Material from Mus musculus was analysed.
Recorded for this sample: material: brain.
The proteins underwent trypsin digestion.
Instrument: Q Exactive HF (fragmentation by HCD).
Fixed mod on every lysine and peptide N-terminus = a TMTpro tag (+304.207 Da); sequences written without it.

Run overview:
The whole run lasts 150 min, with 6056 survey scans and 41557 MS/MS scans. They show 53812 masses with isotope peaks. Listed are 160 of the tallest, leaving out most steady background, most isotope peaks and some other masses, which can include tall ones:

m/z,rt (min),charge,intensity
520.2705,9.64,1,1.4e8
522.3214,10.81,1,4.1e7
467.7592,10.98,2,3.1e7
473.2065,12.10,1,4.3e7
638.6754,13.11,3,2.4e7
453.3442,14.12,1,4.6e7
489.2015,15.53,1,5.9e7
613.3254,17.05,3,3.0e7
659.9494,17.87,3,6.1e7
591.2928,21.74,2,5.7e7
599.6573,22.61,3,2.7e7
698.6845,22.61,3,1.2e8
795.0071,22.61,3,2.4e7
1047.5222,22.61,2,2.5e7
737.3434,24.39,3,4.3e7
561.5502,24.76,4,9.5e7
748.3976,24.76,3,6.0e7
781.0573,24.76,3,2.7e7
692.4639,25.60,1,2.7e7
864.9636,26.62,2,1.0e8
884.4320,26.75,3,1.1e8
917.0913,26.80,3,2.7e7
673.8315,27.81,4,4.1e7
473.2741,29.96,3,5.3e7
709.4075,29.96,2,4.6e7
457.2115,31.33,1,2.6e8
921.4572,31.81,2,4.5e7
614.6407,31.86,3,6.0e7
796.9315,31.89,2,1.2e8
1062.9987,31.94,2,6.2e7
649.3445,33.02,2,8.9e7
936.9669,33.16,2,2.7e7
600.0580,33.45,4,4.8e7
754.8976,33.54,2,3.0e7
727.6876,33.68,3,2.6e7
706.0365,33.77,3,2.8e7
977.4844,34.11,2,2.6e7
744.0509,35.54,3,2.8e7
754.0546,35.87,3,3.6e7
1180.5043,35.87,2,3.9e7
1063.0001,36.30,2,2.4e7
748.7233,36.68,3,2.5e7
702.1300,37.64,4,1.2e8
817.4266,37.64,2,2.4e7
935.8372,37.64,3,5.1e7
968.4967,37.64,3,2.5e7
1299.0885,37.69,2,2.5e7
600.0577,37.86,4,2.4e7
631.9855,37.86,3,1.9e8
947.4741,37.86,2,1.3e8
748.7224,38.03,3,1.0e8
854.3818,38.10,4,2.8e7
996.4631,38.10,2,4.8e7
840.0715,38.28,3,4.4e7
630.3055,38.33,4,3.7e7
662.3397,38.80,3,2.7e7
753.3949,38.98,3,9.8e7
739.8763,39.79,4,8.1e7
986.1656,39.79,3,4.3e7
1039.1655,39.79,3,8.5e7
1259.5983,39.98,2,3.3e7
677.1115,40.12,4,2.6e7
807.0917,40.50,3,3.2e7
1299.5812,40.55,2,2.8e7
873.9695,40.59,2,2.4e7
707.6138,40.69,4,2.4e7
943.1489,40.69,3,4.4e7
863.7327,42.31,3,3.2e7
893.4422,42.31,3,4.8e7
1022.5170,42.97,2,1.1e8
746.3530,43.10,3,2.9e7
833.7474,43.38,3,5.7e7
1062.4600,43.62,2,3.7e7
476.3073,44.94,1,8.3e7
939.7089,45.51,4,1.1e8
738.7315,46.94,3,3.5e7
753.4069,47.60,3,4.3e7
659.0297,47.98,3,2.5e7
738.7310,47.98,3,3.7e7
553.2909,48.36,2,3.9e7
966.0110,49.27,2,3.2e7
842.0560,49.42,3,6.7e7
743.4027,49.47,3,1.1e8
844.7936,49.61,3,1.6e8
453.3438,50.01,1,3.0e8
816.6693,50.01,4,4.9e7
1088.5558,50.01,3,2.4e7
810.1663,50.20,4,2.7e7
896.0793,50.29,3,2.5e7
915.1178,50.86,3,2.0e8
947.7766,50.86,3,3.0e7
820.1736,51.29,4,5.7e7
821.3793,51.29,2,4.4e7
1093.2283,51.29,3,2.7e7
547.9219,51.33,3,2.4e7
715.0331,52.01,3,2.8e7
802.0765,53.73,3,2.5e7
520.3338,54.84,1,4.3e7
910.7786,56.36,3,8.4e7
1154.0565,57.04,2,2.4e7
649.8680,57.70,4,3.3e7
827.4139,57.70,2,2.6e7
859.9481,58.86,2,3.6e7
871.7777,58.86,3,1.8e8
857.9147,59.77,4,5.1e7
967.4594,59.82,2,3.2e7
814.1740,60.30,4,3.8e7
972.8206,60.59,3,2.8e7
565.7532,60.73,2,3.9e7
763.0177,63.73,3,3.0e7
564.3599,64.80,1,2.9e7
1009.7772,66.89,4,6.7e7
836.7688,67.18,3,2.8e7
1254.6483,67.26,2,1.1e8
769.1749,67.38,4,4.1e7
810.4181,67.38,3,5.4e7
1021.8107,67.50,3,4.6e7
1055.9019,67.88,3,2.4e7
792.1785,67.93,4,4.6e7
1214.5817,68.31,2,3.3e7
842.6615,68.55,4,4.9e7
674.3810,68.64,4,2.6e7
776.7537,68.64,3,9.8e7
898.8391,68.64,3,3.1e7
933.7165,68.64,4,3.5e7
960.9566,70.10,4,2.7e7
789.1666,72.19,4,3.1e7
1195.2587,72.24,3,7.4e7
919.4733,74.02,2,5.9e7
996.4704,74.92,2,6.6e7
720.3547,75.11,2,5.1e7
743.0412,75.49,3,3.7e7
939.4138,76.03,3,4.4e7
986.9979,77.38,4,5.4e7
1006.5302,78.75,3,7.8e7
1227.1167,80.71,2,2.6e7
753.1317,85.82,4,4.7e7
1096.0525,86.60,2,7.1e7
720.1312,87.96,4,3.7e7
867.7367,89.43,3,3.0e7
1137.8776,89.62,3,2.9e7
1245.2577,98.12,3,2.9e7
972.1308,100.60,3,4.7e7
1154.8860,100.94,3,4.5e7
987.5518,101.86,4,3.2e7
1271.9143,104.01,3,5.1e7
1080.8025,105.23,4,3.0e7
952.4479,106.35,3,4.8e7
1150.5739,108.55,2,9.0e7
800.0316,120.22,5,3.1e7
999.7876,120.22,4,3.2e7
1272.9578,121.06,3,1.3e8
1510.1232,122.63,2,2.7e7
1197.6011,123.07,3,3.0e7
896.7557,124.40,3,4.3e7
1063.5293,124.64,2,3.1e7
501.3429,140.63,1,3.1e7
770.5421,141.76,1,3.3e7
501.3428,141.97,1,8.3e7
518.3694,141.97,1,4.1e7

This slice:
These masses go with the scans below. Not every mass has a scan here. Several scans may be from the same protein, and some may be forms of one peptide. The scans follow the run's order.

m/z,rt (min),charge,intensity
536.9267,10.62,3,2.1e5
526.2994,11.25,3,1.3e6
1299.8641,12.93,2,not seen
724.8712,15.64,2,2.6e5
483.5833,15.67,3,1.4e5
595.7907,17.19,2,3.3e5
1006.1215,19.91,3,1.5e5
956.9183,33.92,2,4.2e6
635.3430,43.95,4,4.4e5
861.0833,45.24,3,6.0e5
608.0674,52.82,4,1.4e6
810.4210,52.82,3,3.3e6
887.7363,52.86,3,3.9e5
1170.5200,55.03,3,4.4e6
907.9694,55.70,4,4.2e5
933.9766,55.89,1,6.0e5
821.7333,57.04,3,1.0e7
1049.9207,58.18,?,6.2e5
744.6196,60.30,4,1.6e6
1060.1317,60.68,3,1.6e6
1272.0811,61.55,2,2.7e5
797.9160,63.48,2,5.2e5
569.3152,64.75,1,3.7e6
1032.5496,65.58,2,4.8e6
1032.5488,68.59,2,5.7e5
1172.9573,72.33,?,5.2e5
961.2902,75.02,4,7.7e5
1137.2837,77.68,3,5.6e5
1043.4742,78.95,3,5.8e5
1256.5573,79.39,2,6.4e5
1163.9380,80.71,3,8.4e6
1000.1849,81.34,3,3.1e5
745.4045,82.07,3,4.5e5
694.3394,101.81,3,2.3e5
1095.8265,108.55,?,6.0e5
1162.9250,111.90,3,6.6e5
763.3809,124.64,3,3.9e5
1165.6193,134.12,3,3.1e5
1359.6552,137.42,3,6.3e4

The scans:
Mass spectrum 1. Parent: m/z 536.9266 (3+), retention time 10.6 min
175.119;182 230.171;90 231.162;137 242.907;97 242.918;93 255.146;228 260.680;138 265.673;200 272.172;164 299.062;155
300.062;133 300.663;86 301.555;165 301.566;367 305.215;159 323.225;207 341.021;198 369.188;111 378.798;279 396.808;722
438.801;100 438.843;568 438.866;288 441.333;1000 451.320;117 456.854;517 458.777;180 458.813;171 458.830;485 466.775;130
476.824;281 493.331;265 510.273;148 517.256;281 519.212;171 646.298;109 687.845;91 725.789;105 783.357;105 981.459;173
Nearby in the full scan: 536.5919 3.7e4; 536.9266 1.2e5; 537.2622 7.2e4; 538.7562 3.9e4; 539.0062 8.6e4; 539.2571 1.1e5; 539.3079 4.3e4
Rank 1: RS[Phospho]PTHEMNPR - 99%
Peak labels:
- 517.256: y4
- 255.146: y2-NH3
- 265.673: b2-H3PO4 2+
- 175.119: y1
- 981.459: y8
- 272.172: y2
- 305.215: intact tag
- 231.162: b1 2+
- 369.188: y3-NH3
- 646.298: y5
- 783.357: y6

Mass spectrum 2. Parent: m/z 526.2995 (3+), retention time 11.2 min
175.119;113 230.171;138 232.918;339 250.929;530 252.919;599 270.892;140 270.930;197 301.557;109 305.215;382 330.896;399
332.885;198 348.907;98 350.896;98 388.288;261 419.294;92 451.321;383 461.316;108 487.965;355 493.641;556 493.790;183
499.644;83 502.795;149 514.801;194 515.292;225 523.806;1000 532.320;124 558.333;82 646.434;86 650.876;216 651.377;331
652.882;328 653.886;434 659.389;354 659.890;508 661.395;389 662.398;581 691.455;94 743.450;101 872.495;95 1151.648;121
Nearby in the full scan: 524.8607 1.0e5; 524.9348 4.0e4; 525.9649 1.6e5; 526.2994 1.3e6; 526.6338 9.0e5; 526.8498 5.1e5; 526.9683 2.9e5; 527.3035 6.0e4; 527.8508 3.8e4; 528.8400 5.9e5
Rank 1: RNVS[Phospho]ERK - 90%
Peak labels:
- 493.641: precursor-H3PO4 3+
- 451.321: y1
- 305.215: intact tag
- 514.801: b6-H3PO4 2+
- 461.316: b1
- 743.450: b4-H3PO4
- 872.495: b5-H3PO4
- 646.434: a3
- 558.333: b2-NH3

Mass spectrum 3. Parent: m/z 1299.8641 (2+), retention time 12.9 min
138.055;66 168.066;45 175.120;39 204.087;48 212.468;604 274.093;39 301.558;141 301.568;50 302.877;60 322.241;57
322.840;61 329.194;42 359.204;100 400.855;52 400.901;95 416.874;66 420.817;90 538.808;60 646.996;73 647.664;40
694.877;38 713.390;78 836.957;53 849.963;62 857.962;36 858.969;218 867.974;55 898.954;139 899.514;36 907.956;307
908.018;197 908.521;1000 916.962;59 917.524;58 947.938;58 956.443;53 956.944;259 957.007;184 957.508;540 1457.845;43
Rank 1: unidentified

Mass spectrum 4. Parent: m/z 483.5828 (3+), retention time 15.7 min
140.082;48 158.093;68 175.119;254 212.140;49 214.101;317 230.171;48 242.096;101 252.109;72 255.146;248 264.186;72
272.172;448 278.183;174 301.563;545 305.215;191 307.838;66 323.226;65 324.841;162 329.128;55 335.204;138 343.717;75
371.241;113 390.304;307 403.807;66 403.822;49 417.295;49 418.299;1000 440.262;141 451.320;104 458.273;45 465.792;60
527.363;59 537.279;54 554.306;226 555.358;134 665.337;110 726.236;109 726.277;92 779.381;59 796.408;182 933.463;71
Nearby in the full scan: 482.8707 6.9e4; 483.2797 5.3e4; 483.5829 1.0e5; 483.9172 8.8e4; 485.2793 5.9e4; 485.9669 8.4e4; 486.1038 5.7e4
Rank 1: LHNQNS[Phospho]VPR - 99%
Peak labels:
- 418.299: b1
- 272.172: y2
- 390.304: a1
- 175.119: y1
- 255.146: y2-NH3
- 554.306: y5-H3PO4
- 305.215: intact tag
- 796.408: y7-H3PO4
- 278.183: b2 2+
- 440.262: y4-H3PO4
- 335.204: b3 2+
- 555.358: b2
- 371.241: y3
- 252.109: internal HN
- 933.463: y8-H3PO4
- 158.093: y1-NH3
- 527.363: a2

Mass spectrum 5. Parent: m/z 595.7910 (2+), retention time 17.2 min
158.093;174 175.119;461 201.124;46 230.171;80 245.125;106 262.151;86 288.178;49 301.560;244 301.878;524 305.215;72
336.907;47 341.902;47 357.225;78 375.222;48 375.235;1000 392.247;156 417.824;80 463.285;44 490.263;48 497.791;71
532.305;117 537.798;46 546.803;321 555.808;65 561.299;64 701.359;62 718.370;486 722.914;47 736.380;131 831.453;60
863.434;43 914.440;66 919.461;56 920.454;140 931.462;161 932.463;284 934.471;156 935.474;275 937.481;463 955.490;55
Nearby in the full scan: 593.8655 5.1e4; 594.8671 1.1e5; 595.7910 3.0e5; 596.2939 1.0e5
Rank 1: SAS[Phospho]ADLSR - 99%
Peak labels:
- 375.235: y3
- 718.370: b5-H3PO4
- 175.119: y1
- 546.803: precursor-H3PO4 2+
- 158.093: y1-NH3
- 392.247: b1
- 532.305: b3-H3PO4
- 245.125: y2-NH3
- 262.151: y2
- 357.225: y3-H2O
- 305.215: intact tag
- 561.299: y5
- 701.359: y7-H3PO4
- 831.453: b6-H3PO4
- 490.263: y4
- 201.124: internal LS
- 463.285: b2

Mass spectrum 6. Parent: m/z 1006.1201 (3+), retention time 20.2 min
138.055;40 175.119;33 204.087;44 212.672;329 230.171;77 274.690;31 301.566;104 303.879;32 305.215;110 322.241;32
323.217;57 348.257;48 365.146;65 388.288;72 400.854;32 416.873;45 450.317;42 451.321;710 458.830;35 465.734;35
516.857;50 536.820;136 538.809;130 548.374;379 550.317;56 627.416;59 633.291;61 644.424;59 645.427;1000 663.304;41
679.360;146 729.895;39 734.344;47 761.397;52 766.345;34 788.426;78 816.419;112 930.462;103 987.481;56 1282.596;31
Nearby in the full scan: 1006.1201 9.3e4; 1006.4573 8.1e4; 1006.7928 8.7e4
Rank 1: TGSEHNGPM[Oxidation]DGQSGSETS[Phospho]PDPPK - 60% / TGSEHNGPM[Oxidation]DGQSGSET[Phospho]SPDPPK - 15% / TGSEHNGPM[Oxidation]DGQSGS[Phospho]ETSPDPPK - 10% / TGSEHNGPM[Oxidation]DGQS[Phospho]GSETSPDPPK - 5%
The fragments leave the site open.
Peak labels (best match):
- 645.427: y3
- 451.321: y1
- 548.374: y2
- 679.360: b4
- 816.419: b5
- 305.215: intact tag
- 930.462: b6
- 788.426: a5
- 627.416: y3-H2O
- 323.217: y3 2+
- 987.481: b7
- 550.317: b3
- 734.344: y11-H2O 2+
- 465.734: b6 2+
- 766.345: b12 2+
- 1282.596: b10-CH4SO
- 274.690: y2 2+

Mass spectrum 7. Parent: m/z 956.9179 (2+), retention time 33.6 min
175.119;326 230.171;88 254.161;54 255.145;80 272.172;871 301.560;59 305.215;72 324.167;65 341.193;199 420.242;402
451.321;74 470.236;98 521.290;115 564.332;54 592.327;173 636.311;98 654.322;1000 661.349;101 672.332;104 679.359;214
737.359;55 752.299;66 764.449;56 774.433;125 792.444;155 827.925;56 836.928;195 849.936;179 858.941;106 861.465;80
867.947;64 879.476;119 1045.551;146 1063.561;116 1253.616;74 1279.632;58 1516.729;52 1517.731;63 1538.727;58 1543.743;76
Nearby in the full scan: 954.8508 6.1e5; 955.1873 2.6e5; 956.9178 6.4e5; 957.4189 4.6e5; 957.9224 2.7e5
Rank 1: DTASLSTT[Phospho]PSES[Phospho]PR - 90% / DTASLST[Phospho]TPSES[Phospho]PR - 5%
The fragments leave the site open.
Peak labels (best match):
- 654.322: y6-H3PO4
- 272.172: y2
- 420.242: b1
- 175.119: y1
- 679.359: b4
- 341.193: y3-H3PO4
- 592.327: b3
- 792.444: b5
- 774.433: b5-H2O
- 879.476: b6
- 1063.561: b8-H3PO4
- 521.290: b2
- 661.349: b4-H2O
- 470.236: y4-H3PO4
- 861.465: b6-H2O
- 255.145: y2-NH3
- 305.215: intact tag
- 752.299: y6
- 764.449: a5
- 564.332: a3
- 254.161: y2-H2O

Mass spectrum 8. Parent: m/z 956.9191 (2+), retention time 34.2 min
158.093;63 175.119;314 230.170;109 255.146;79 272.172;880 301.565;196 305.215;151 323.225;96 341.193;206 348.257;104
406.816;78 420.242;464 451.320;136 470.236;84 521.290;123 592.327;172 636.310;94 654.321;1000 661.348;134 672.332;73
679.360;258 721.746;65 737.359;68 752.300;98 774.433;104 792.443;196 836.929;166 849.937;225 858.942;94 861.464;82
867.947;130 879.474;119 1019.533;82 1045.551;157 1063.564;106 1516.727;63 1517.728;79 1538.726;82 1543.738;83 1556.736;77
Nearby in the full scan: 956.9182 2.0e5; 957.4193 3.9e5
Same precursor as scan 7. Recurring here: that scan's b2, b3, b4, b5, b6, y1, y2 and y6.
Rank 1: DTASLSTT[Phospho]PSES[Phospho]PR - 90% / DTASLST[Phospho]TPSES[Phospho]PR - 5%
The fragments leave the site open.
Peak labels (best match):
- 654.321: y6-H3PO4
- 272.172: y2
- 420.242: b1
- 175.119: y1
- 679.360: b4
- 341.193: y3-H3PO4
- 792.443: b5
- 592.327: b3
- 305.215: intact tag
- 661.348: b4-H2O
- 521.290: b2
- 879.474: b6
- 1063.564: b8-H3PO4
- 774.433: b5-H2O
- 752.300: y6
- 470.236: y4-H3PO4
- 861.464: b6-H2O
- 255.146: y2-NH3
- 158.093: y1-NH3

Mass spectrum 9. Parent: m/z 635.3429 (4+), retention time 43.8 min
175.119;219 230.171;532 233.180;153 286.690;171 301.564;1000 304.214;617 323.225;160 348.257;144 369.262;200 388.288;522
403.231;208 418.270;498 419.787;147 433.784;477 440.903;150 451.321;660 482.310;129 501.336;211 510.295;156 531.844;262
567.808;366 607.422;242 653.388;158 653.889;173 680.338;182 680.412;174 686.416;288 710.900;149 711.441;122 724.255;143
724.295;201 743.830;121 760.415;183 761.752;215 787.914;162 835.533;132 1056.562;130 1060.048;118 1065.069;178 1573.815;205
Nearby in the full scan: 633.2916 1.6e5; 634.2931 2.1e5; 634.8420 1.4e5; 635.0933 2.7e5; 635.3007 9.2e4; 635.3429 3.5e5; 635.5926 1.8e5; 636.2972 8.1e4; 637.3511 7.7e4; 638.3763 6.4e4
Rank 1: KEPVQDDS[Phospho]DLDRK as its M+1 isotope - 99%
Peak labels:
- 451.321: y1
- 304.214: y2 2+
- 418.270: y4 2+
- 433.784: b2 2+
- 567.808: y7-H3PO4 2+
- 531.844: b4 2+
- 607.422: y2
- 1573.815: y11-H3PO4
- 369.262: b1 2+
- 653.889: b6 2+ iso1
- 653.388: b6 2+
- 510.295: y6-H3PO4 2+
- 710.900: b7 2+
- 835.533: y4
- 482.310: b3 2+

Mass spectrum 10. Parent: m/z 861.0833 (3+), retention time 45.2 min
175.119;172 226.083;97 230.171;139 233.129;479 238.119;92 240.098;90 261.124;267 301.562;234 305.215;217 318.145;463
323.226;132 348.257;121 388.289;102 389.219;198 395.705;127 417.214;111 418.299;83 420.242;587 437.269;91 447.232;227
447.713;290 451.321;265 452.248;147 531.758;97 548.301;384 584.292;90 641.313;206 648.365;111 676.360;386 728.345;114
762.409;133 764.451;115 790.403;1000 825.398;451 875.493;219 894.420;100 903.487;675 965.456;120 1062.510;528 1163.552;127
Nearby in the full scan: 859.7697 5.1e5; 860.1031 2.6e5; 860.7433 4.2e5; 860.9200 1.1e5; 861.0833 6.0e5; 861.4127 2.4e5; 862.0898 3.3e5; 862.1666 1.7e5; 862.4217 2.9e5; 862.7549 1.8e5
Rank 1: DQQNLPYGVTPAS[Phospho]PSGHSQGR as its M+1 isotope - 99%
Peak labels:
- 790.403: b4
- 903.487: b5
- 420.242: b1
- 1062.510: y11-H3PO4
- 233.129: internal PY-CO
- 318.145: internal PYG
- 825.398: y8
- 676.360: b3
- 548.301: b2
- 447.713: y9-H3PO4 2+
- 261.124: internal PY
- 447.232: y4
- 875.493: a5
- 305.215: intact tag
- 641.313: y6
- 175.119: y1
- 762.409: a4
- 1163.552: y12-H3PO4
- 965.456: y10-H3PO4
- 728.345: y7
- 648.365: a3
- 417.214: internal PYGV
- 894.420: y9-H3PO4
- 531.758: y11-H3PO4 2+
- 584.292: y5

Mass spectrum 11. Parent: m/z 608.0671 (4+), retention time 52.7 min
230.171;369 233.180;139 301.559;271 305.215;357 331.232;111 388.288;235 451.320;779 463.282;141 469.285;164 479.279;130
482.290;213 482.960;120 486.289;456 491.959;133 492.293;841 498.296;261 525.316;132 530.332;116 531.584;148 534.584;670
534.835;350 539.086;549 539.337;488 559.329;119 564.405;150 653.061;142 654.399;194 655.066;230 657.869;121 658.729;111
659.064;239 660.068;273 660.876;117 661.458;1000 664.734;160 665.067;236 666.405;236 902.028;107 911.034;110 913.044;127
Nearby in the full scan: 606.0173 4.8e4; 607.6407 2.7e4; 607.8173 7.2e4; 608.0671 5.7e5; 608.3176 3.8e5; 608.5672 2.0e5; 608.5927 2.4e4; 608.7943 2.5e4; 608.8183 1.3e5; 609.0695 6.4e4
Rank 1: SSS[Phospho]SKLS[Phospho]RS[Phospho]PLK - 15% / SSS[Phospho]S[Phospho]KLSRS[Phospho]PLK - 15% / SSSS[Phospho]KLS[Phospho]RS[Phospho]PLK - 15% / another sequence or form - 55%
The fragments leave the site open.
Peak labels (best match):
- 661.458: y3
- 451.320: y1
- 305.215: intact tag
- 564.405: y2
- 479.279: b2
- 331.232: y3 2+

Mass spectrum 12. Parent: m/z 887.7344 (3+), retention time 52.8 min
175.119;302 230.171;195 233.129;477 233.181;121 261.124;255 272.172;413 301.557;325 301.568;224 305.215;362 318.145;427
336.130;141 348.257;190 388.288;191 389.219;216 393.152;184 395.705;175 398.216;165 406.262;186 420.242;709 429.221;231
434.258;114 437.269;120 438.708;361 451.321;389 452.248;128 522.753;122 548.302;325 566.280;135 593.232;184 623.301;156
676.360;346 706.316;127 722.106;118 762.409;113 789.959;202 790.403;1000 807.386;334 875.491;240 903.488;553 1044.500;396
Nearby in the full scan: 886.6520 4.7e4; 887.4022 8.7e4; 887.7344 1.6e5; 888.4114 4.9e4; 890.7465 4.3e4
Rank 1: DQQNLPYGVTPAS[Phospho]PSGHS[Phospho]QGR as its M+1 isotope - 50% / DQQNLPYGVT[Phospho]PASPSGHS[Phospho]QGR as its M+1 isotope - 30% / DQQNLPY[Phospho]GVTPASPSGHS[Phospho]QGR as its M+1 isotope - 10%
The fragments leave the site open.
Peak labels (best match):
- 790.403: b4
- 420.242: b1
- 903.488: b5
- 318.145: internal PYG
- 305.215: intact tag
- 676.360: b3
- 807.386: y8-H3PO4
- 548.302: b2
- 175.119: y1
- 875.491: a5
- 429.221: y4-H3PO4
- 623.301: y6-H3PO4
- 566.280: y5-H3PO4
- 762.409: a4

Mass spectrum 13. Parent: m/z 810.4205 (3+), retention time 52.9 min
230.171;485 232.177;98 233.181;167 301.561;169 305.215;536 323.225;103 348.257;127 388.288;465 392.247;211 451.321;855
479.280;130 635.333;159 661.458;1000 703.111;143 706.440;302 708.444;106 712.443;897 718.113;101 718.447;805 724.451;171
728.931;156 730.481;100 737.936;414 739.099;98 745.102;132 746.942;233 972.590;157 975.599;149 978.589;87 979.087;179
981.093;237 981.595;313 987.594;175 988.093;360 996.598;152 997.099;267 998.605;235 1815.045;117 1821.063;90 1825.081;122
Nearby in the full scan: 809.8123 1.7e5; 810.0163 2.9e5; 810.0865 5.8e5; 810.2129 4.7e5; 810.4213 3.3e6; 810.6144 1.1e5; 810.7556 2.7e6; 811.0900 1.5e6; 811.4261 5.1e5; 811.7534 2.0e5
Rank 1: SSSS[Phospho]KLS[Phospho]RS[Phospho]PLK - 30% / SSS[Phospho]SKLS[Phospho]RS[Phospho]PLK - 15% / SSS[Phospho]S[Phospho]KLSRS[Phospho]PLK - 5% / another sequence or form - 50%
The fragments leave the site open.
Peak labels (best match):
- 661.458: y3
- 451.321: y1
- 305.215: intact tag
- 392.247: b1
- 635.333: b4-H3PO4
- 479.280: b2
- 730.481: y4-H3PO4

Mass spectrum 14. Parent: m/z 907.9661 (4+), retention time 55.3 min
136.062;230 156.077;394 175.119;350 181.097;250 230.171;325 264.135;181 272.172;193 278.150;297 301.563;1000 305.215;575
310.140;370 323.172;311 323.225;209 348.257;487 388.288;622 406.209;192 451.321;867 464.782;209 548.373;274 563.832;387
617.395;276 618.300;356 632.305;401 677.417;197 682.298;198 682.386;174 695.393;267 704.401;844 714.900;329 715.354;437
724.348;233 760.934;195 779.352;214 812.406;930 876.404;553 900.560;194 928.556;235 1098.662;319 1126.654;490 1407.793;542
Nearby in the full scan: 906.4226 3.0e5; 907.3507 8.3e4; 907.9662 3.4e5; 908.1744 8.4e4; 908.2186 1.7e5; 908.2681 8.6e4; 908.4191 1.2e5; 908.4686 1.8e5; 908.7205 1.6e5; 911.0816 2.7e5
Rank 1: RPTTPAPTPTT[Phospho]PPQPPDPSKPPPGPM[Oxidation]QH - 75% / RPTTPAPTPT[Phospho]TPPQPPDPSKPPPGPM[Oxidation]QH - 10%
The fragments leave the site open.
Peak labels (best match):
- 812.406: y8-CH4SO
- 704.401: b11-H3PO4 2+
- 305.215: intact tag
- 876.404: y8
- 1407.793: b11-H3PO4
- 1126.654: b8
- 715.354: y7-CH4SO
- 632.305: internal PPQPPD
- 156.077: y1
- 563.832: b8 2+
- 310.140: internal PPD
- 618.300: y6-CH4SO
- 1098.662: a8
- 323.172: internal PPQ
- 617.395: internal PSK
- 928.556: b6
- 779.352: y7
- 464.782: b6 2+
- 682.298: y6
- 900.560: a6

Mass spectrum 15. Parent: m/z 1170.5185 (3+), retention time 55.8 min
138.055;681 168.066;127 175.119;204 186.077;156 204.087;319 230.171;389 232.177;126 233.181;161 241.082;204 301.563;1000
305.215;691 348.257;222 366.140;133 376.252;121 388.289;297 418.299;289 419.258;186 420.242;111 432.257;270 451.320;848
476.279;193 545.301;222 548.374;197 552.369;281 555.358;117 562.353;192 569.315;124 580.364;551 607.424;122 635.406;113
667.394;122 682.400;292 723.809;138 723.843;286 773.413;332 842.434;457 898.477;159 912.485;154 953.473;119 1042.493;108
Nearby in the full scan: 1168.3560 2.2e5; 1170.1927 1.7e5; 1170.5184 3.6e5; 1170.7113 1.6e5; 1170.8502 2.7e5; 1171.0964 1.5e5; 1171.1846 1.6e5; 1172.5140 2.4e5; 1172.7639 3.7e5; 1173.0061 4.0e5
Rank 1: NGS[Phospho]LDS[Phospho]PGKQDAEDEEDEEDEK as its M+1 isotope - 90%
Peak labels:
- 451.320: y1
- 305.215: intact tag
- 580.364: y2
- 773.413: b5-H3PO4
- 545.301: b3-H3PO4
- 476.279: b2
- 562.353: y2-H2O
- 419.258: b1
- 953.473: y5

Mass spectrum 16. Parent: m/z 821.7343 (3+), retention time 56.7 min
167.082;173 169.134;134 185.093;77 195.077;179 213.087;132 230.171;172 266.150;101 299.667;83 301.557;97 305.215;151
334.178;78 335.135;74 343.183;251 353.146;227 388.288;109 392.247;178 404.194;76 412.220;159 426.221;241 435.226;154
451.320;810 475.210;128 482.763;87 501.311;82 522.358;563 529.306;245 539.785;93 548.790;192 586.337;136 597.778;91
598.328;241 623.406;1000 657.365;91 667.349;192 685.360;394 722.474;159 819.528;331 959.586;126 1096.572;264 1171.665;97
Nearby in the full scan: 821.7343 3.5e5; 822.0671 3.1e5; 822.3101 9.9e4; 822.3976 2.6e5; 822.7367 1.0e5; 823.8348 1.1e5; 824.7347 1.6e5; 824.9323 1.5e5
Rank 1: SHS[Phospho]SPSLNPDAS[Phospho]PVTAK - 80% / SHSS[Phospho]PSLNPDAS[Phospho]PVTAK - 20%
The fragments leave the site open.
Peak labels (best match):
- 623.406: y3
- 451.320: y1
- 522.358: y2
- 685.360: b4-H3PO4
- 819.528: y5
- 1096.572: b8-H3PO4
- 343.183: b4-H3PO4 2+
- 529.306: b2
- 598.328: b3-H3PO4
- 548.790: b8-H3PO4 2+
- 392.247: b1
- 167.082: internal SP-H2O
- 722.474: y4
- 412.220: internal PSLN
- 435.226: b6-H3PO4 2+
- 305.215: intact tag
- 586.337: y9-H3PO4 2+
- 213.087: internal PD
- 475.210: b6-H2O 2+
- 959.586: y7-H3PO4
- 1171.665: y9-H3PO4
- 597.778: b8 2+
- 299.667: b3-H3PO4 2+
- 501.311: a2
- 185.093: internal SP

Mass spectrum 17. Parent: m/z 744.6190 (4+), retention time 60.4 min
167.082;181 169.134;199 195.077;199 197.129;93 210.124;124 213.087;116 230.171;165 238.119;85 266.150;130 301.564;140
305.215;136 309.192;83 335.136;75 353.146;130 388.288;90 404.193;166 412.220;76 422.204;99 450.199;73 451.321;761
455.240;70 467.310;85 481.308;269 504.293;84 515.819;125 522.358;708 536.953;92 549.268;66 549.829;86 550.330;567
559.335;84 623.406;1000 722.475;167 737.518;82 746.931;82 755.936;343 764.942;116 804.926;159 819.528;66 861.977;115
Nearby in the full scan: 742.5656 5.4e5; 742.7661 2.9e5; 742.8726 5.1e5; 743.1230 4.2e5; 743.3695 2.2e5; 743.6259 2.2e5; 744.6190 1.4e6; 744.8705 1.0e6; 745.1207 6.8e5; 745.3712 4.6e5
Rank 1: KSHS[Phospho]SPS[Phospho]LNPDAS[Phospho]PVTAK - 50% / KSHSS[Phospho]PS[Phospho]LNPDAS[Phospho]PVTAK - 25% / KSHS[Phospho]S[Phospho]PSLNPDAS[Phospho]PVTAK - 10% / KS[Phospho]HSSPS[Phospho]LNPDAS[Phospho]PVTAK - 5%
The fragments leave the site open.
Peak labels (best match):
- 623.406: y3
- 451.321: y1
- 522.358: y2
- 481.308: b3 2+
- 169.134: internal PV-CO
- 722.475: y4
- 804.926: b9-H3PO4 2+
- 305.215: intact tag
- 515.819: b4-H3PO4 2+
- 213.087: internal PD
- 197.129: internal PV
- 559.335: b5-H3PO4 2+
- 737.518: b1
- 819.528: y5

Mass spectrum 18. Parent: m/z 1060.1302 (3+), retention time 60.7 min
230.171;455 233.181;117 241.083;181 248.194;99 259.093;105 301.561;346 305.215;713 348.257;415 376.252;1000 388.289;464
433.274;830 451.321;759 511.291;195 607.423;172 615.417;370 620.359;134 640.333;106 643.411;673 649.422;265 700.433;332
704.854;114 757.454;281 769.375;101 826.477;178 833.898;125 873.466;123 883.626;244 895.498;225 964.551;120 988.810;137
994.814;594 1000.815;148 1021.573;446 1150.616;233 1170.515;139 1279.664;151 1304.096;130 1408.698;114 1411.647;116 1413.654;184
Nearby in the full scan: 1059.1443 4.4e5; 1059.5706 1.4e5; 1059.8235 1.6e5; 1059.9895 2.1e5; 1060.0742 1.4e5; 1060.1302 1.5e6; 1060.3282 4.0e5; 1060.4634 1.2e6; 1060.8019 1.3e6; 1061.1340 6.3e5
Rank 1: AGPLGGS[Phospho]S[Phospho]YEEEEEEEGGGGGERK - 45% / AGPLGGS[Phospho]SY[Phospho]EEEEEEEGGGGGERK - 30% / AGPLGGSS[Phospho]Y[Phospho]EEEEEEEGGGGGERK - 20%
The fragments leave the site open.
Peak labels (best match):
- 376.252: b1
- 433.274: b2
- 451.321: y1
- 305.215: intact tag
- 643.411: b4
- 1021.573: y8
- 348.257: a1
- 615.417: a4
- 700.433: b5
- 757.454: b6
- 1150.616: y9
- 511.291: y8 2+
- 241.083: internal EE-H2O
- 826.477: b7-H3PO4
- 607.423: y2
- 1279.664: y10
- 833.898: y13 2+
- 964.551: y7
- 704.854: y11 2+
- 1408.698: y11
- 640.333: y10 2+
- 259.093: internal EE
- 769.375: y12 2+

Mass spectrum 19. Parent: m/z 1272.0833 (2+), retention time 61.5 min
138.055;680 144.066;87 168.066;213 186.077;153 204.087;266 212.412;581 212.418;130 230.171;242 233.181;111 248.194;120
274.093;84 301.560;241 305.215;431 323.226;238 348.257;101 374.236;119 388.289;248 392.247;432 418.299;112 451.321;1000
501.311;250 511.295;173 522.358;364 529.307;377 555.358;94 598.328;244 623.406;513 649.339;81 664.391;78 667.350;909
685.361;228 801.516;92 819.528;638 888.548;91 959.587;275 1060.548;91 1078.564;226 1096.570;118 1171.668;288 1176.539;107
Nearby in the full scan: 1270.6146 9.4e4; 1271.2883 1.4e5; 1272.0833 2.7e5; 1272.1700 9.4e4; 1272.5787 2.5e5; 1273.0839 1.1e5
Rank 1: SHSS[Phospho]PS[Phospho]LNPDAS[Phospho]PVTAK - 60% / SHS[Phospho]SPS[Phospho]LNPDAS[Phospho]PVTAK - 30%
The fragments leave the site open.
Peak labels (best match):
- 451.321: y1
- 819.528: y5
- 623.406: y3
- 392.247: b1
- 305.215: intact tag
- 529.307: b2
- 522.358: y2
- 1171.668: y9-H3PO4
- 959.587: y7-H3PO4
- 501.311: a2
- 598.328: b3-H2O
- 685.361: b4-H3PO4
- 511.295: b2-H2O
- 1176.539: b8-H3PO4
- 801.516: y5-H2O
- 888.548: y6-H3PO4

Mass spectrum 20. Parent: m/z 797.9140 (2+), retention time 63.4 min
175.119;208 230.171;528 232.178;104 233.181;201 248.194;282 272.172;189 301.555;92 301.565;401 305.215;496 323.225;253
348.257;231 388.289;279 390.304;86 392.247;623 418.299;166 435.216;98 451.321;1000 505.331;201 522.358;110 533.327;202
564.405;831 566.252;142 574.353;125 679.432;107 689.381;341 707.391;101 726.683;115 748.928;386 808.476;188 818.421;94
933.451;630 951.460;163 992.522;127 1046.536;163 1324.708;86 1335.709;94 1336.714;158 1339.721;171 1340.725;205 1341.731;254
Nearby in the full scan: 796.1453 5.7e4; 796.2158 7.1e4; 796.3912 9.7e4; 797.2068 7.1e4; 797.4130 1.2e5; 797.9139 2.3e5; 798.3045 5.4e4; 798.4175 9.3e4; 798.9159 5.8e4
Rank 1: SLS[Phospho]DEDLK - 99%
Peak labels:
- 451.321: y1
- 564.405: y2
- 933.451: b6-H3PO4
- 392.247: b1
- 305.215: intact tag
- 748.928: precursor-H3PO4 2+
- 689.381: b4-H3PO4
- 505.331: b2
- 808.476: y4
- 1046.536: b7-H3PO4
- 992.522: y6-H3PO4
- 574.353: b3-H3PO4
- 679.432: y3
- 818.421: b5-H3PO4

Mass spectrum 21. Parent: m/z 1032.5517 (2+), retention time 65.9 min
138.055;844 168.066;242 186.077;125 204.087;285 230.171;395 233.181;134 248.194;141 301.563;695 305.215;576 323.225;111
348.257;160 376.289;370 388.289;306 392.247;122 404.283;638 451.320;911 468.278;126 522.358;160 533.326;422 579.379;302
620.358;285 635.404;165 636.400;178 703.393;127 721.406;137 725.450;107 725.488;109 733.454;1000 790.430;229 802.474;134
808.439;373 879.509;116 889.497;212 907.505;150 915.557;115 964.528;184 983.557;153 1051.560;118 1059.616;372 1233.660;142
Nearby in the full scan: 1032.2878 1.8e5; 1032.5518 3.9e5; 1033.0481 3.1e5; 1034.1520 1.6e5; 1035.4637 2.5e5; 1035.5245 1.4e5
Rank 1: VESTSVGSIS[Phospho]PGGAK - 99%
Peak labels:
- 733.454: y5
- 451.320: y1
- 404.283: b1
- 305.215: intact tag
- 533.326: b2
- 808.439: b5
- 1059.616: y9-H3PO4
- 376.289: a1
- 579.379: y3
- 620.358: b3
- 790.430: b5-H2O
- 889.497: b6-H2O
- 964.528: b7
- 636.400: y4
- 522.358: y2
- 983.557: precursor-H3PO4 2+
- 907.505: b6
- 1233.660: b10-H3PO4
- 721.406: b4
- 802.474: y6-H3PO4
- 703.393: b4-H2O
- 1051.560: b8
- 879.509: a6
- 915.557: y7-H3PO4

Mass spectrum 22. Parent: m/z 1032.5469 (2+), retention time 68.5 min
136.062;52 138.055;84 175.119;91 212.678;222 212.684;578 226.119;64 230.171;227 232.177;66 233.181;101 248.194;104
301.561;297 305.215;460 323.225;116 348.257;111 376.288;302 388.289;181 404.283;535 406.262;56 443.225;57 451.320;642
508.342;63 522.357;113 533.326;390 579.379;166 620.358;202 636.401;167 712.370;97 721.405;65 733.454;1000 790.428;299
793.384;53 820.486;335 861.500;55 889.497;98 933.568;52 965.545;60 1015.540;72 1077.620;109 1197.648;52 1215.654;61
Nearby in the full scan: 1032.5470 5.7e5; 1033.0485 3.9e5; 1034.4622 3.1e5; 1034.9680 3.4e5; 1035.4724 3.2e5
Same precursor as scan 21, but 3 min later. A modification may sit on another residue here, which would move the fragments between the two sites. The peaks in common include scan 21's b2, b3, b4, y1, y2, y3, y4 and y5.
Rank 1: VESTS[Phospho]VGSISPGGAK - 95%
Peak labels:
- 733.454: y5
- 451.320: y1
- 404.283: b1
- 305.215: intact tag
- 533.326: b2
- 820.486: y6
- 376.288: a1
- 790.428: b5-H3PO4
- 620.358: b3
- 636.401: y4
- 579.379: y3
- 522.357: y2
- 1077.620: y9
- 889.497: b6-H3PO4
- 721.405: b4
- 933.568: y7

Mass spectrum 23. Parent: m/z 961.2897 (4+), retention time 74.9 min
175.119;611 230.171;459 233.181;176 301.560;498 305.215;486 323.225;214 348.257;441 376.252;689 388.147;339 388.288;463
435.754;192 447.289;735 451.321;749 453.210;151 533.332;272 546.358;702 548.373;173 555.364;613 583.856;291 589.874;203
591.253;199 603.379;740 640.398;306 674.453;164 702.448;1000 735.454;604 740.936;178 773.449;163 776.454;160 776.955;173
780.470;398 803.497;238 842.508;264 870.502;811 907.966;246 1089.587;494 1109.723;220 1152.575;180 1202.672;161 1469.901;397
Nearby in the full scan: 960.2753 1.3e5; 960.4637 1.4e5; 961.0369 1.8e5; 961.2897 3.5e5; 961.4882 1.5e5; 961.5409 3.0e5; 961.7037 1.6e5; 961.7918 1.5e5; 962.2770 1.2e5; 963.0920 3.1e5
Rank 1: AAVGVTGNDITTPPNKEPPPS[Phospho]PEKK as its M+1 isotope - 99%
Peak labels:
- 702.448: b5
- 870.502: internal PPNKE
- 451.321: y1
- 603.379: b4
- 447.289: b2
- 546.358: b3
- 376.252: b1
- 555.364: y4 2+
- 735.454: y8-H3PO4 2+
- 1089.587: b9
- 305.215: intact tag
- 348.257: a1
- 1469.901: y8-H3PO4
- 388.147: internal TGND
- 842.508: b7-H2O
- 803.497: b6
- 1109.723: y4
- 589.874: y5-H3PO4 2+
- 674.453: a5
- 773.449: internal PNKE
- 1202.672: b10

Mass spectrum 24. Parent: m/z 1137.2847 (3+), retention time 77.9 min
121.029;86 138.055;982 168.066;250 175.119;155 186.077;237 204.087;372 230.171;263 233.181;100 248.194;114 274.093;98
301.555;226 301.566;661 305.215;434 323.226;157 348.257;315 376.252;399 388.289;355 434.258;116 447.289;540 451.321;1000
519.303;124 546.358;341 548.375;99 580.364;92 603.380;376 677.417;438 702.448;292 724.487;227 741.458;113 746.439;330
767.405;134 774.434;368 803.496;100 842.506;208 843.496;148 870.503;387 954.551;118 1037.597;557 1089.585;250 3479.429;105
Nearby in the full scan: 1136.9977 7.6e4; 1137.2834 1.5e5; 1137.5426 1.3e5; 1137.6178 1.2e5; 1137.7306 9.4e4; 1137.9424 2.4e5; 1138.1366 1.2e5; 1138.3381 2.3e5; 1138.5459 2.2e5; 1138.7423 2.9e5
Rank 1: AAVGVTGNDITTPPNKEPPPS[Phospho]PEK as its M+1 isotope - 99%
Peak labels:
- 451.321: y1
- 1037.597: y7-H3PO4
- 447.289: b2
- 677.417: y3
- 305.215: intact tag
- 376.252: b1
- 870.503: internal PPNKE
- 603.380: b4
- 546.358: b3
- 746.439: y4-H3PO4
- 348.257: a1
- 702.448: b5
- 1089.585: b9
- 842.506: b7-H2O
- 843.496: y5-H3PO4
- 519.303: y7-H3PO4 2+
- 741.458: internal PPNK
- 803.496: b6
- 580.364: y2

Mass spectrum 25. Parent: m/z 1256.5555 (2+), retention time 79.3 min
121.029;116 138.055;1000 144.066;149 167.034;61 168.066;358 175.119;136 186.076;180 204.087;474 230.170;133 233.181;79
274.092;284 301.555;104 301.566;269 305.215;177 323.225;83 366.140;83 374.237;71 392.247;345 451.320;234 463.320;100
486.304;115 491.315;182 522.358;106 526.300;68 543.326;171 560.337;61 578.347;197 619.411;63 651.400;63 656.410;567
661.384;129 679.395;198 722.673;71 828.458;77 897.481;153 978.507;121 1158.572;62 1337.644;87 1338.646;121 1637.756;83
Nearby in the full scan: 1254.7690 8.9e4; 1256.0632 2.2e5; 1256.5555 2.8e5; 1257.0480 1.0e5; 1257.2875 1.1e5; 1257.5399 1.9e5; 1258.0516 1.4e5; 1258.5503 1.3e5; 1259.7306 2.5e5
Rank 1: SVSTPSDAGS[Phospho]QDS[Phospho]GDLGPLTR as its M+1 isotope - 90% / SVSTPS[Phospho]DAGSQDS[Phospho]GDLGPLTR as its M+1 isotope - 5%
The fragments leave the site open.
Peak labels (best match):
- 656.410: y6
- 392.247: b1
- 679.395: b4
- 578.347: b3
- 491.315: b2
- 305.215: intact tag
- 543.326: y5
- 897.481: y9-H3PO4
- 175.119: y1
- 661.384: b4-H2O
- 978.507: b7
- 486.304: y4
- 463.320: a2
- 828.458: y8
- 526.300: y5-NH3
- 651.400: a4
- 560.337: b3-H2O

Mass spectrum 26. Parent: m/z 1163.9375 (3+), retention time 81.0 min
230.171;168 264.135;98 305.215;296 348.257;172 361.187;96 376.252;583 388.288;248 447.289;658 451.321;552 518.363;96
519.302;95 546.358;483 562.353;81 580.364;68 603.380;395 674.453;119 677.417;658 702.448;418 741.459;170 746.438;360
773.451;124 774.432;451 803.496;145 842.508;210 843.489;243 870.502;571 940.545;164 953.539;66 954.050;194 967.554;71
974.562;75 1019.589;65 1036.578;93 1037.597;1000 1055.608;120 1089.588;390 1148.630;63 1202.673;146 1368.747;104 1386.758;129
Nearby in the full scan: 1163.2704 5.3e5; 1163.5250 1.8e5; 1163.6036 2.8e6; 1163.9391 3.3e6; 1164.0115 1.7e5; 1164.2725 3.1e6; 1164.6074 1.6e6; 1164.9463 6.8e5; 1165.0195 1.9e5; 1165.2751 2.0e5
Rank 1: AAVGVTGNDITT[Phospho]PPNKEPPPS[Phospho]PEK as its M+1 isotope - 90% / AAVGVTGNDIT[Phospho]TPPNKEPPPS[Phospho]PEK as its M+1 isotope - 10%
The fragments leave the site open.
Peak labels (best match):
- 1037.597: y7-H3PO4
- 677.417: y3
- 447.289: b2
- 376.252: b1
- 870.502: internal PPNKE
- 451.321: y1
- 546.358: b3
- 702.448: b5
- 603.380: b4
- 1089.588: b9
- 746.438: y4-H3PO4
- 305.215: intact tag
- 843.489: y5-H3PO4
- 842.508: b7-H2O
- 954.050: y12-H3PO4 2+
- 348.257: a1
- 741.459: internal PPNK
- 940.545: y6-H3PO4
- 1202.673: b10
- 803.496: b6
- 1386.758: b12-H3PO4
- 773.451: internal PNKE
- 674.453: a5
- 518.363: a3
- 519.302: y7-H3PO4 2+
- 562.353: y2-H2O
- 974.562: b8
- 967.554: internal PPNKEP
- 580.364: y2

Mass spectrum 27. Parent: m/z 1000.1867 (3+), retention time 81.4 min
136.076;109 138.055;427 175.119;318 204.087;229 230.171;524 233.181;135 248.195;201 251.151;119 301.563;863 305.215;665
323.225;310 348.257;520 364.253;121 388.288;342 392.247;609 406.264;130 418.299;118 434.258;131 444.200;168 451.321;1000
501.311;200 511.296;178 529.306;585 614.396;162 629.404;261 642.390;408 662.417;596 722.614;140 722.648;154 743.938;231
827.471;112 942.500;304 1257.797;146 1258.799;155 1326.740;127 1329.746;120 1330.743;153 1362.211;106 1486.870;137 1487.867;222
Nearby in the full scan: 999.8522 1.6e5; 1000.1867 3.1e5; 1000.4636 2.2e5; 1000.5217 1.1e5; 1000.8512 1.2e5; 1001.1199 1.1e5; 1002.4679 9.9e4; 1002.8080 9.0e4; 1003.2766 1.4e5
Rank 1: unassigned

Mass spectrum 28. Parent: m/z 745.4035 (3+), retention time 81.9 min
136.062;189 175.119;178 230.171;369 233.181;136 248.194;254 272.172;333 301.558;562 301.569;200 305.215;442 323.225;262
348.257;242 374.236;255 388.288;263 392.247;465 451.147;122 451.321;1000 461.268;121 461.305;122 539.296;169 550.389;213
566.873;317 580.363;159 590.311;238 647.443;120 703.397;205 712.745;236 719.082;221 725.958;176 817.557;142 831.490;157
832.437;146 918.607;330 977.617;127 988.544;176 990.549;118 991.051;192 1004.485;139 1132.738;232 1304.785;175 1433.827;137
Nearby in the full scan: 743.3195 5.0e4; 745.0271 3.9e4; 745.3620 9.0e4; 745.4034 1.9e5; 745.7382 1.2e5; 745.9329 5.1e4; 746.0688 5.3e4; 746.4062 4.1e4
Rank 1: SS[Phospho]ELEGDTITLKPR - 75% / S[Phospho]SELEGDTITLKPR - 25%
The fragments leave the site open.
Peak labels (best match):
- 392.247: b1
- 305.215: intact tag
- 272.172: y2
- 918.607: y5
- 566.873: y7 2+
- 590.311: b3-H3PO4
- 712.745: precursor-H3PO4 3+
- 1132.738: y7
- 703.397: b4-H3PO4
- 175.119: y1
- 1304.785: y9
- 832.437: b5-H3PO4
- 817.557: y4
- 1004.485: b7-H3PO4
- 1433.827: y10
- 461.268: b2-H3PO4
- 647.443: internal TLK

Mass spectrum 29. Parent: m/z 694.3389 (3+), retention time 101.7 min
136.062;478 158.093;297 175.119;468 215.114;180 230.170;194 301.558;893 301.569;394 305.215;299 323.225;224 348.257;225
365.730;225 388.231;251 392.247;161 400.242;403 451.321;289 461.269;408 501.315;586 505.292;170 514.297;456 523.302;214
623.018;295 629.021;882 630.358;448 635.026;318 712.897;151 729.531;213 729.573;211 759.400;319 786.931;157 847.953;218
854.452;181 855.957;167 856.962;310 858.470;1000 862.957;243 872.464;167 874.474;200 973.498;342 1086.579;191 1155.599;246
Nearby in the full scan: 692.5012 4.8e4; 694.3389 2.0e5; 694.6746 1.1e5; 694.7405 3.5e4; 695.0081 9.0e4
Rank 1: SS[Phospho]IRS[Phospho]IDVEELGVGR - 98%
Peak labels:
- 858.470: y8
- 501.315: y5
- 175.119: y1
- 630.358: y6
- 461.269: b2-H3PO4
- 973.498: y9
- 759.400: y7
- 305.215: intact tag
- 158.093: y1-NH3
- 388.231: y4
- 1155.599: y11-H3PO4
- 365.730: b4-H3PO4 2+
- 1086.579: y10
- 215.114: y2-NH3
- 392.247: b1
- 712.897: y13-H3PO4 2+

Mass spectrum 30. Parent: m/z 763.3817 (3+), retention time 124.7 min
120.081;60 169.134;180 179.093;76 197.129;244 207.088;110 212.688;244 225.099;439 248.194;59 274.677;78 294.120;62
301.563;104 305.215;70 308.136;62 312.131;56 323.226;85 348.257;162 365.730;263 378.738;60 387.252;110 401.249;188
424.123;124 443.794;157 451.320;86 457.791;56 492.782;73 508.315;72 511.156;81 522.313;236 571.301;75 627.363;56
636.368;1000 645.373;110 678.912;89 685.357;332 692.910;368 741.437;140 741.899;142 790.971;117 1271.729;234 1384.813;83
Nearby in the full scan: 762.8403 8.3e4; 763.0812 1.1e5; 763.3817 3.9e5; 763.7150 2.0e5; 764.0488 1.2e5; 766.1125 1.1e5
Rank 1: SRLS[Phospho]AIEIDIPVVSHS[Phospho]T - 65% / SRLS[Phospho]AIEIDIPVVS[Phospho]HST - 15% / S[Phospho]RLSAIEIDIPVVSHS[Phospho]T - 10%
The fragments leave the site open.
Peak labels (best match):
- 636.368: b9-H3PO4 2+
- 225.099: internal SH
- 692.910: b10-H3PO4 2+
- 685.357: b9 2+
- 365.730: b4-H3PO4 2+
- 197.129: internal PV
- 522.313: b7-H3PO4 2+
- 1271.729: b9-H3PO4
- 401.249: b5-H3PO4 2+
- 169.134: internal PV-CO
- 741.899: b10 2+
- 741.437: b11-H3PO4 2+
- 424.123: y3
- 790.971: b12-H3PO4 2+
- 207.088: internal SH-H2O
- 1384.813: b10-H3PO4
- 511.156: y4
- 274.677: b2 2+
- 571.301: b7 2+
- 305.215: intact tag
- 457.791: b6-H3PO4 2+

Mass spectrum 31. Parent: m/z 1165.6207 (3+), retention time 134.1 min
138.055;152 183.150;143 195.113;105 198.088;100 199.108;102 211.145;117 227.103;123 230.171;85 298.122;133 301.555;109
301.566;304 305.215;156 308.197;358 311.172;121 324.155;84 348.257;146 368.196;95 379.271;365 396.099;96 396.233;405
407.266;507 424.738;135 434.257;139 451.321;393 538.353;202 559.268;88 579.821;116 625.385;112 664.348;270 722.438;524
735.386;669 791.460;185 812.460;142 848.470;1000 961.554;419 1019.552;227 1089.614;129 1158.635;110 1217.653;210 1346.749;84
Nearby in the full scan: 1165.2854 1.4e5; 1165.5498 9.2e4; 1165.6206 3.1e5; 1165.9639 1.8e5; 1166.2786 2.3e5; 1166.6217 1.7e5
Rank 1: ETEALLQSIGISPEPPLVPTPMS[Phospho]PSSK as its M+1 isotope - 99%
Peak labels:
- 848.470: b5
- 735.386: b4
- 722.438: y4
- 407.266: internal PPLV
- 961.554: b6
- 396.233: y5-H3PO4 2+
- 451.321: y1
- 308.197: internal PPL
- 664.348: b3
- 1019.552: y7-H3PO4
- 1217.653: y9-H3PO4
- 538.353: y2
- 791.460: y5-H3PO4
- 305.215: intact tag
- 183.150: internal PL-CO
- 812.460: y13-H3PO4 2+
- 434.257: b1
- 1089.614: b7
- 227.103: internal PE
- 211.145: internal PL
- 625.385: y3
- 1158.635: b8-H2O
- 195.113: internal PP
- 199.108: internal PT
- 396.099: internal PMS[Phospho]
- 559.268: y7 2+
- 324.155: internal PEP
- 1346.749: b10

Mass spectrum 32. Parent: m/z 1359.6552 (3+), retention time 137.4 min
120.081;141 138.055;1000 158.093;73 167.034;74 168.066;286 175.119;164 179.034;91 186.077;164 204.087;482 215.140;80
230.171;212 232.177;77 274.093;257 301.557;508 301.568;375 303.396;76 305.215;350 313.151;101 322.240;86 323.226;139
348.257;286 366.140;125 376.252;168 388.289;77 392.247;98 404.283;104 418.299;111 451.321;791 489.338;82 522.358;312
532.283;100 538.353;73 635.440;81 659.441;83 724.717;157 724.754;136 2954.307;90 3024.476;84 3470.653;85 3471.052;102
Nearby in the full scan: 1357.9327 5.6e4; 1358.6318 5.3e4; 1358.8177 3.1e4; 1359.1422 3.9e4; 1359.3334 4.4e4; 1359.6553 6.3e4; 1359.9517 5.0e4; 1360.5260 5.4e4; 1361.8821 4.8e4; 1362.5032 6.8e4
Rank 1: no confident match

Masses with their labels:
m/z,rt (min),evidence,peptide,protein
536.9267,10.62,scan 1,RS[Phospho]PTHEMNPR,Opalin
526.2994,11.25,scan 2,RNVS[Phospho]ERK,Psd3
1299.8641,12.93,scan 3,not assigned,-
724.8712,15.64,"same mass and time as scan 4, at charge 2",LHNQNS[Phospho]VPR,Golga3
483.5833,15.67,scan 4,LHNQNS[Phospho]VPR,Golga3
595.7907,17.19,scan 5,SAS[Phospho]ADLSR,Map4
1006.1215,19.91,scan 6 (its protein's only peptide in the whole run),TGSEHNGPM[Oxidation]DGQSGSETS[Phospho]PDPPK (site uncertain),Hspa4l (rests on one peptide)
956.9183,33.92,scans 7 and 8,DTASLSTT[Phospho]PSES[Phospho]PR (site uncertain),Gphn
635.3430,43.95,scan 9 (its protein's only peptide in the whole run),KEPVQDDS[Phospho]DLDRK as its M+1 isotope,Dync1i1 (rests on one peptide)
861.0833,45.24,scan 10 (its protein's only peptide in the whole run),DQQNLPYGVTPAS[Phospho]PSGHSQGR as its M+1 isotope,Mark2 (rests on one peptide)
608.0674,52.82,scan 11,SSS[Phospho]SKLS[Phospho]RS[Phospho]PLK (only a guess),"Epb41l3, if the peptide is right"
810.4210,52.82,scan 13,SSSS[Phospho]KLS[Phospho]RS[Phospho]PLK (only a guess),"Epb41l3, if the peptide is right"
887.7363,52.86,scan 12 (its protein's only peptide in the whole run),DQQNLPYGVTPAS[Phospho]PSGHS[Phospho]QGR as its M+1 isotope (site uncertain),Mark2 (rests on one peptide)
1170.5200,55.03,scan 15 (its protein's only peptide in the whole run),NGS[Phospho]LDS[Phospho]PGKQDAEDEEDEEDEK as its M+1 isotope,Nudc (rests on one peptide)
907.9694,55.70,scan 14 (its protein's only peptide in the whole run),RPTTPAPTPTT[Phospho]PPQPPDPSKPPPGPM[Oxidation]QH (site uncertain),Ppp1r11 (rests on one peptide)
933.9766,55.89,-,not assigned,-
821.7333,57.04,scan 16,SHS[Phospho]SPSLNPDAS[Phospho]PVTAK (site uncertain),Psd3
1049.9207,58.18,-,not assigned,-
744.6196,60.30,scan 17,KSHS[Phospho]SPS[Phospho]LNPDAS[Phospho]PVTAK (site uncertain),Psd3
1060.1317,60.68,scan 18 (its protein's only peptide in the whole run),AGPLGGS[Phospho]S[Phospho]YEEEEEEEGGGGGERK (site uncertain),Nectin1 (rests on one peptide)
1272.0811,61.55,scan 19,SHSS[Phospho]PS[Phospho]LNPDAS[Phospho]PVTAK (site uncertain),Psd3
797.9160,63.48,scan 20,SLS[Phospho]DEDLK,Psd3
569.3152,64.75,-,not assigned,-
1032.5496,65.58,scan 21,VESTSVGSIS[Phospho]PGGAK,Epb41l3
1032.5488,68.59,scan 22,VESTS[Phospho]VGSISPGGAK,Epb41l3
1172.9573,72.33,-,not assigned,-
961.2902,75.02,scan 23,AAVGVTGNDITTPPNKEPPPS[Phospho]PEKK as its M+1 isotope,Map4
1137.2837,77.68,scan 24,AAVGVTGNDITTPPNKEPPPS[Phospho]PEK as its M+1 isotope,Map4
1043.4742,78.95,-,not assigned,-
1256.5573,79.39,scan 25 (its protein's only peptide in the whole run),SVSTPSDAGS[Phospho]QDS[Phospho]GDLGPLTR as its M+1 isotope (site uncertain),Dync1i1 (rests on one peptide)
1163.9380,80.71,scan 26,AAVGVTGNDITT[Phospho]PPNKEPPPS[Phospho]PEK as its M+1 isotope (site uncertain),Map4
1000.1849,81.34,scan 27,not assigned,-
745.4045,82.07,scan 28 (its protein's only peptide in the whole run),SS[Phospho]ELEGDTITLKPR (site uncertain),Mark2 (rests on one peptide)
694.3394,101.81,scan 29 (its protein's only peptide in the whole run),SS[Phospho]IRS[Phospho]IDVEELGVGR,Sgsm2 (rests on one peptide)
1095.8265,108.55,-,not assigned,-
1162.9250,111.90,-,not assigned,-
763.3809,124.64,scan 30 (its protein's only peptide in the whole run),SRLS[Phospho]AIEIDIPVVSHS[Phospho]T (site uncertain),Cldn12 (rests on one peptide)
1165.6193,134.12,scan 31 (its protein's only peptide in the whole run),ETEALLQSIGISPEPPLVPTPMS[Phospho]PSSK as its M+1 isotope,Dync1i1 (rests on one peptide)
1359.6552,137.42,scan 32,not assigned,-

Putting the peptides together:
- Scans 2, 16, 17, 19 and 20: 4 peptides of PH and SEC7 domain-containing protein 3 (Psd3, Q2PFD7). These scans cover residues 825-832, 997-1014 and 1017-1023 of its 1037 residues.
- Scans 5, 23, 24 and 26: 3 peptides of Microtubule-associated protein 4 (Map4, P27546). These scans cover residues 647-671 and 826-833 of its 1125 residues.
- Scans 9, 25 and 31: 3 peptides of Cytoplasmic dynein 1 intermediate chain 1 (Dync1i1, O88485). These scans cover residues 43-55 and 58-105 of its 628 residues.
- Scans 10, 12 and 28: 2 peptides of Serine/threonine-protein kinase MARK2 (Mark2, Q05512). These scans cover residues 365-378 and 604-624 of its 776 residues.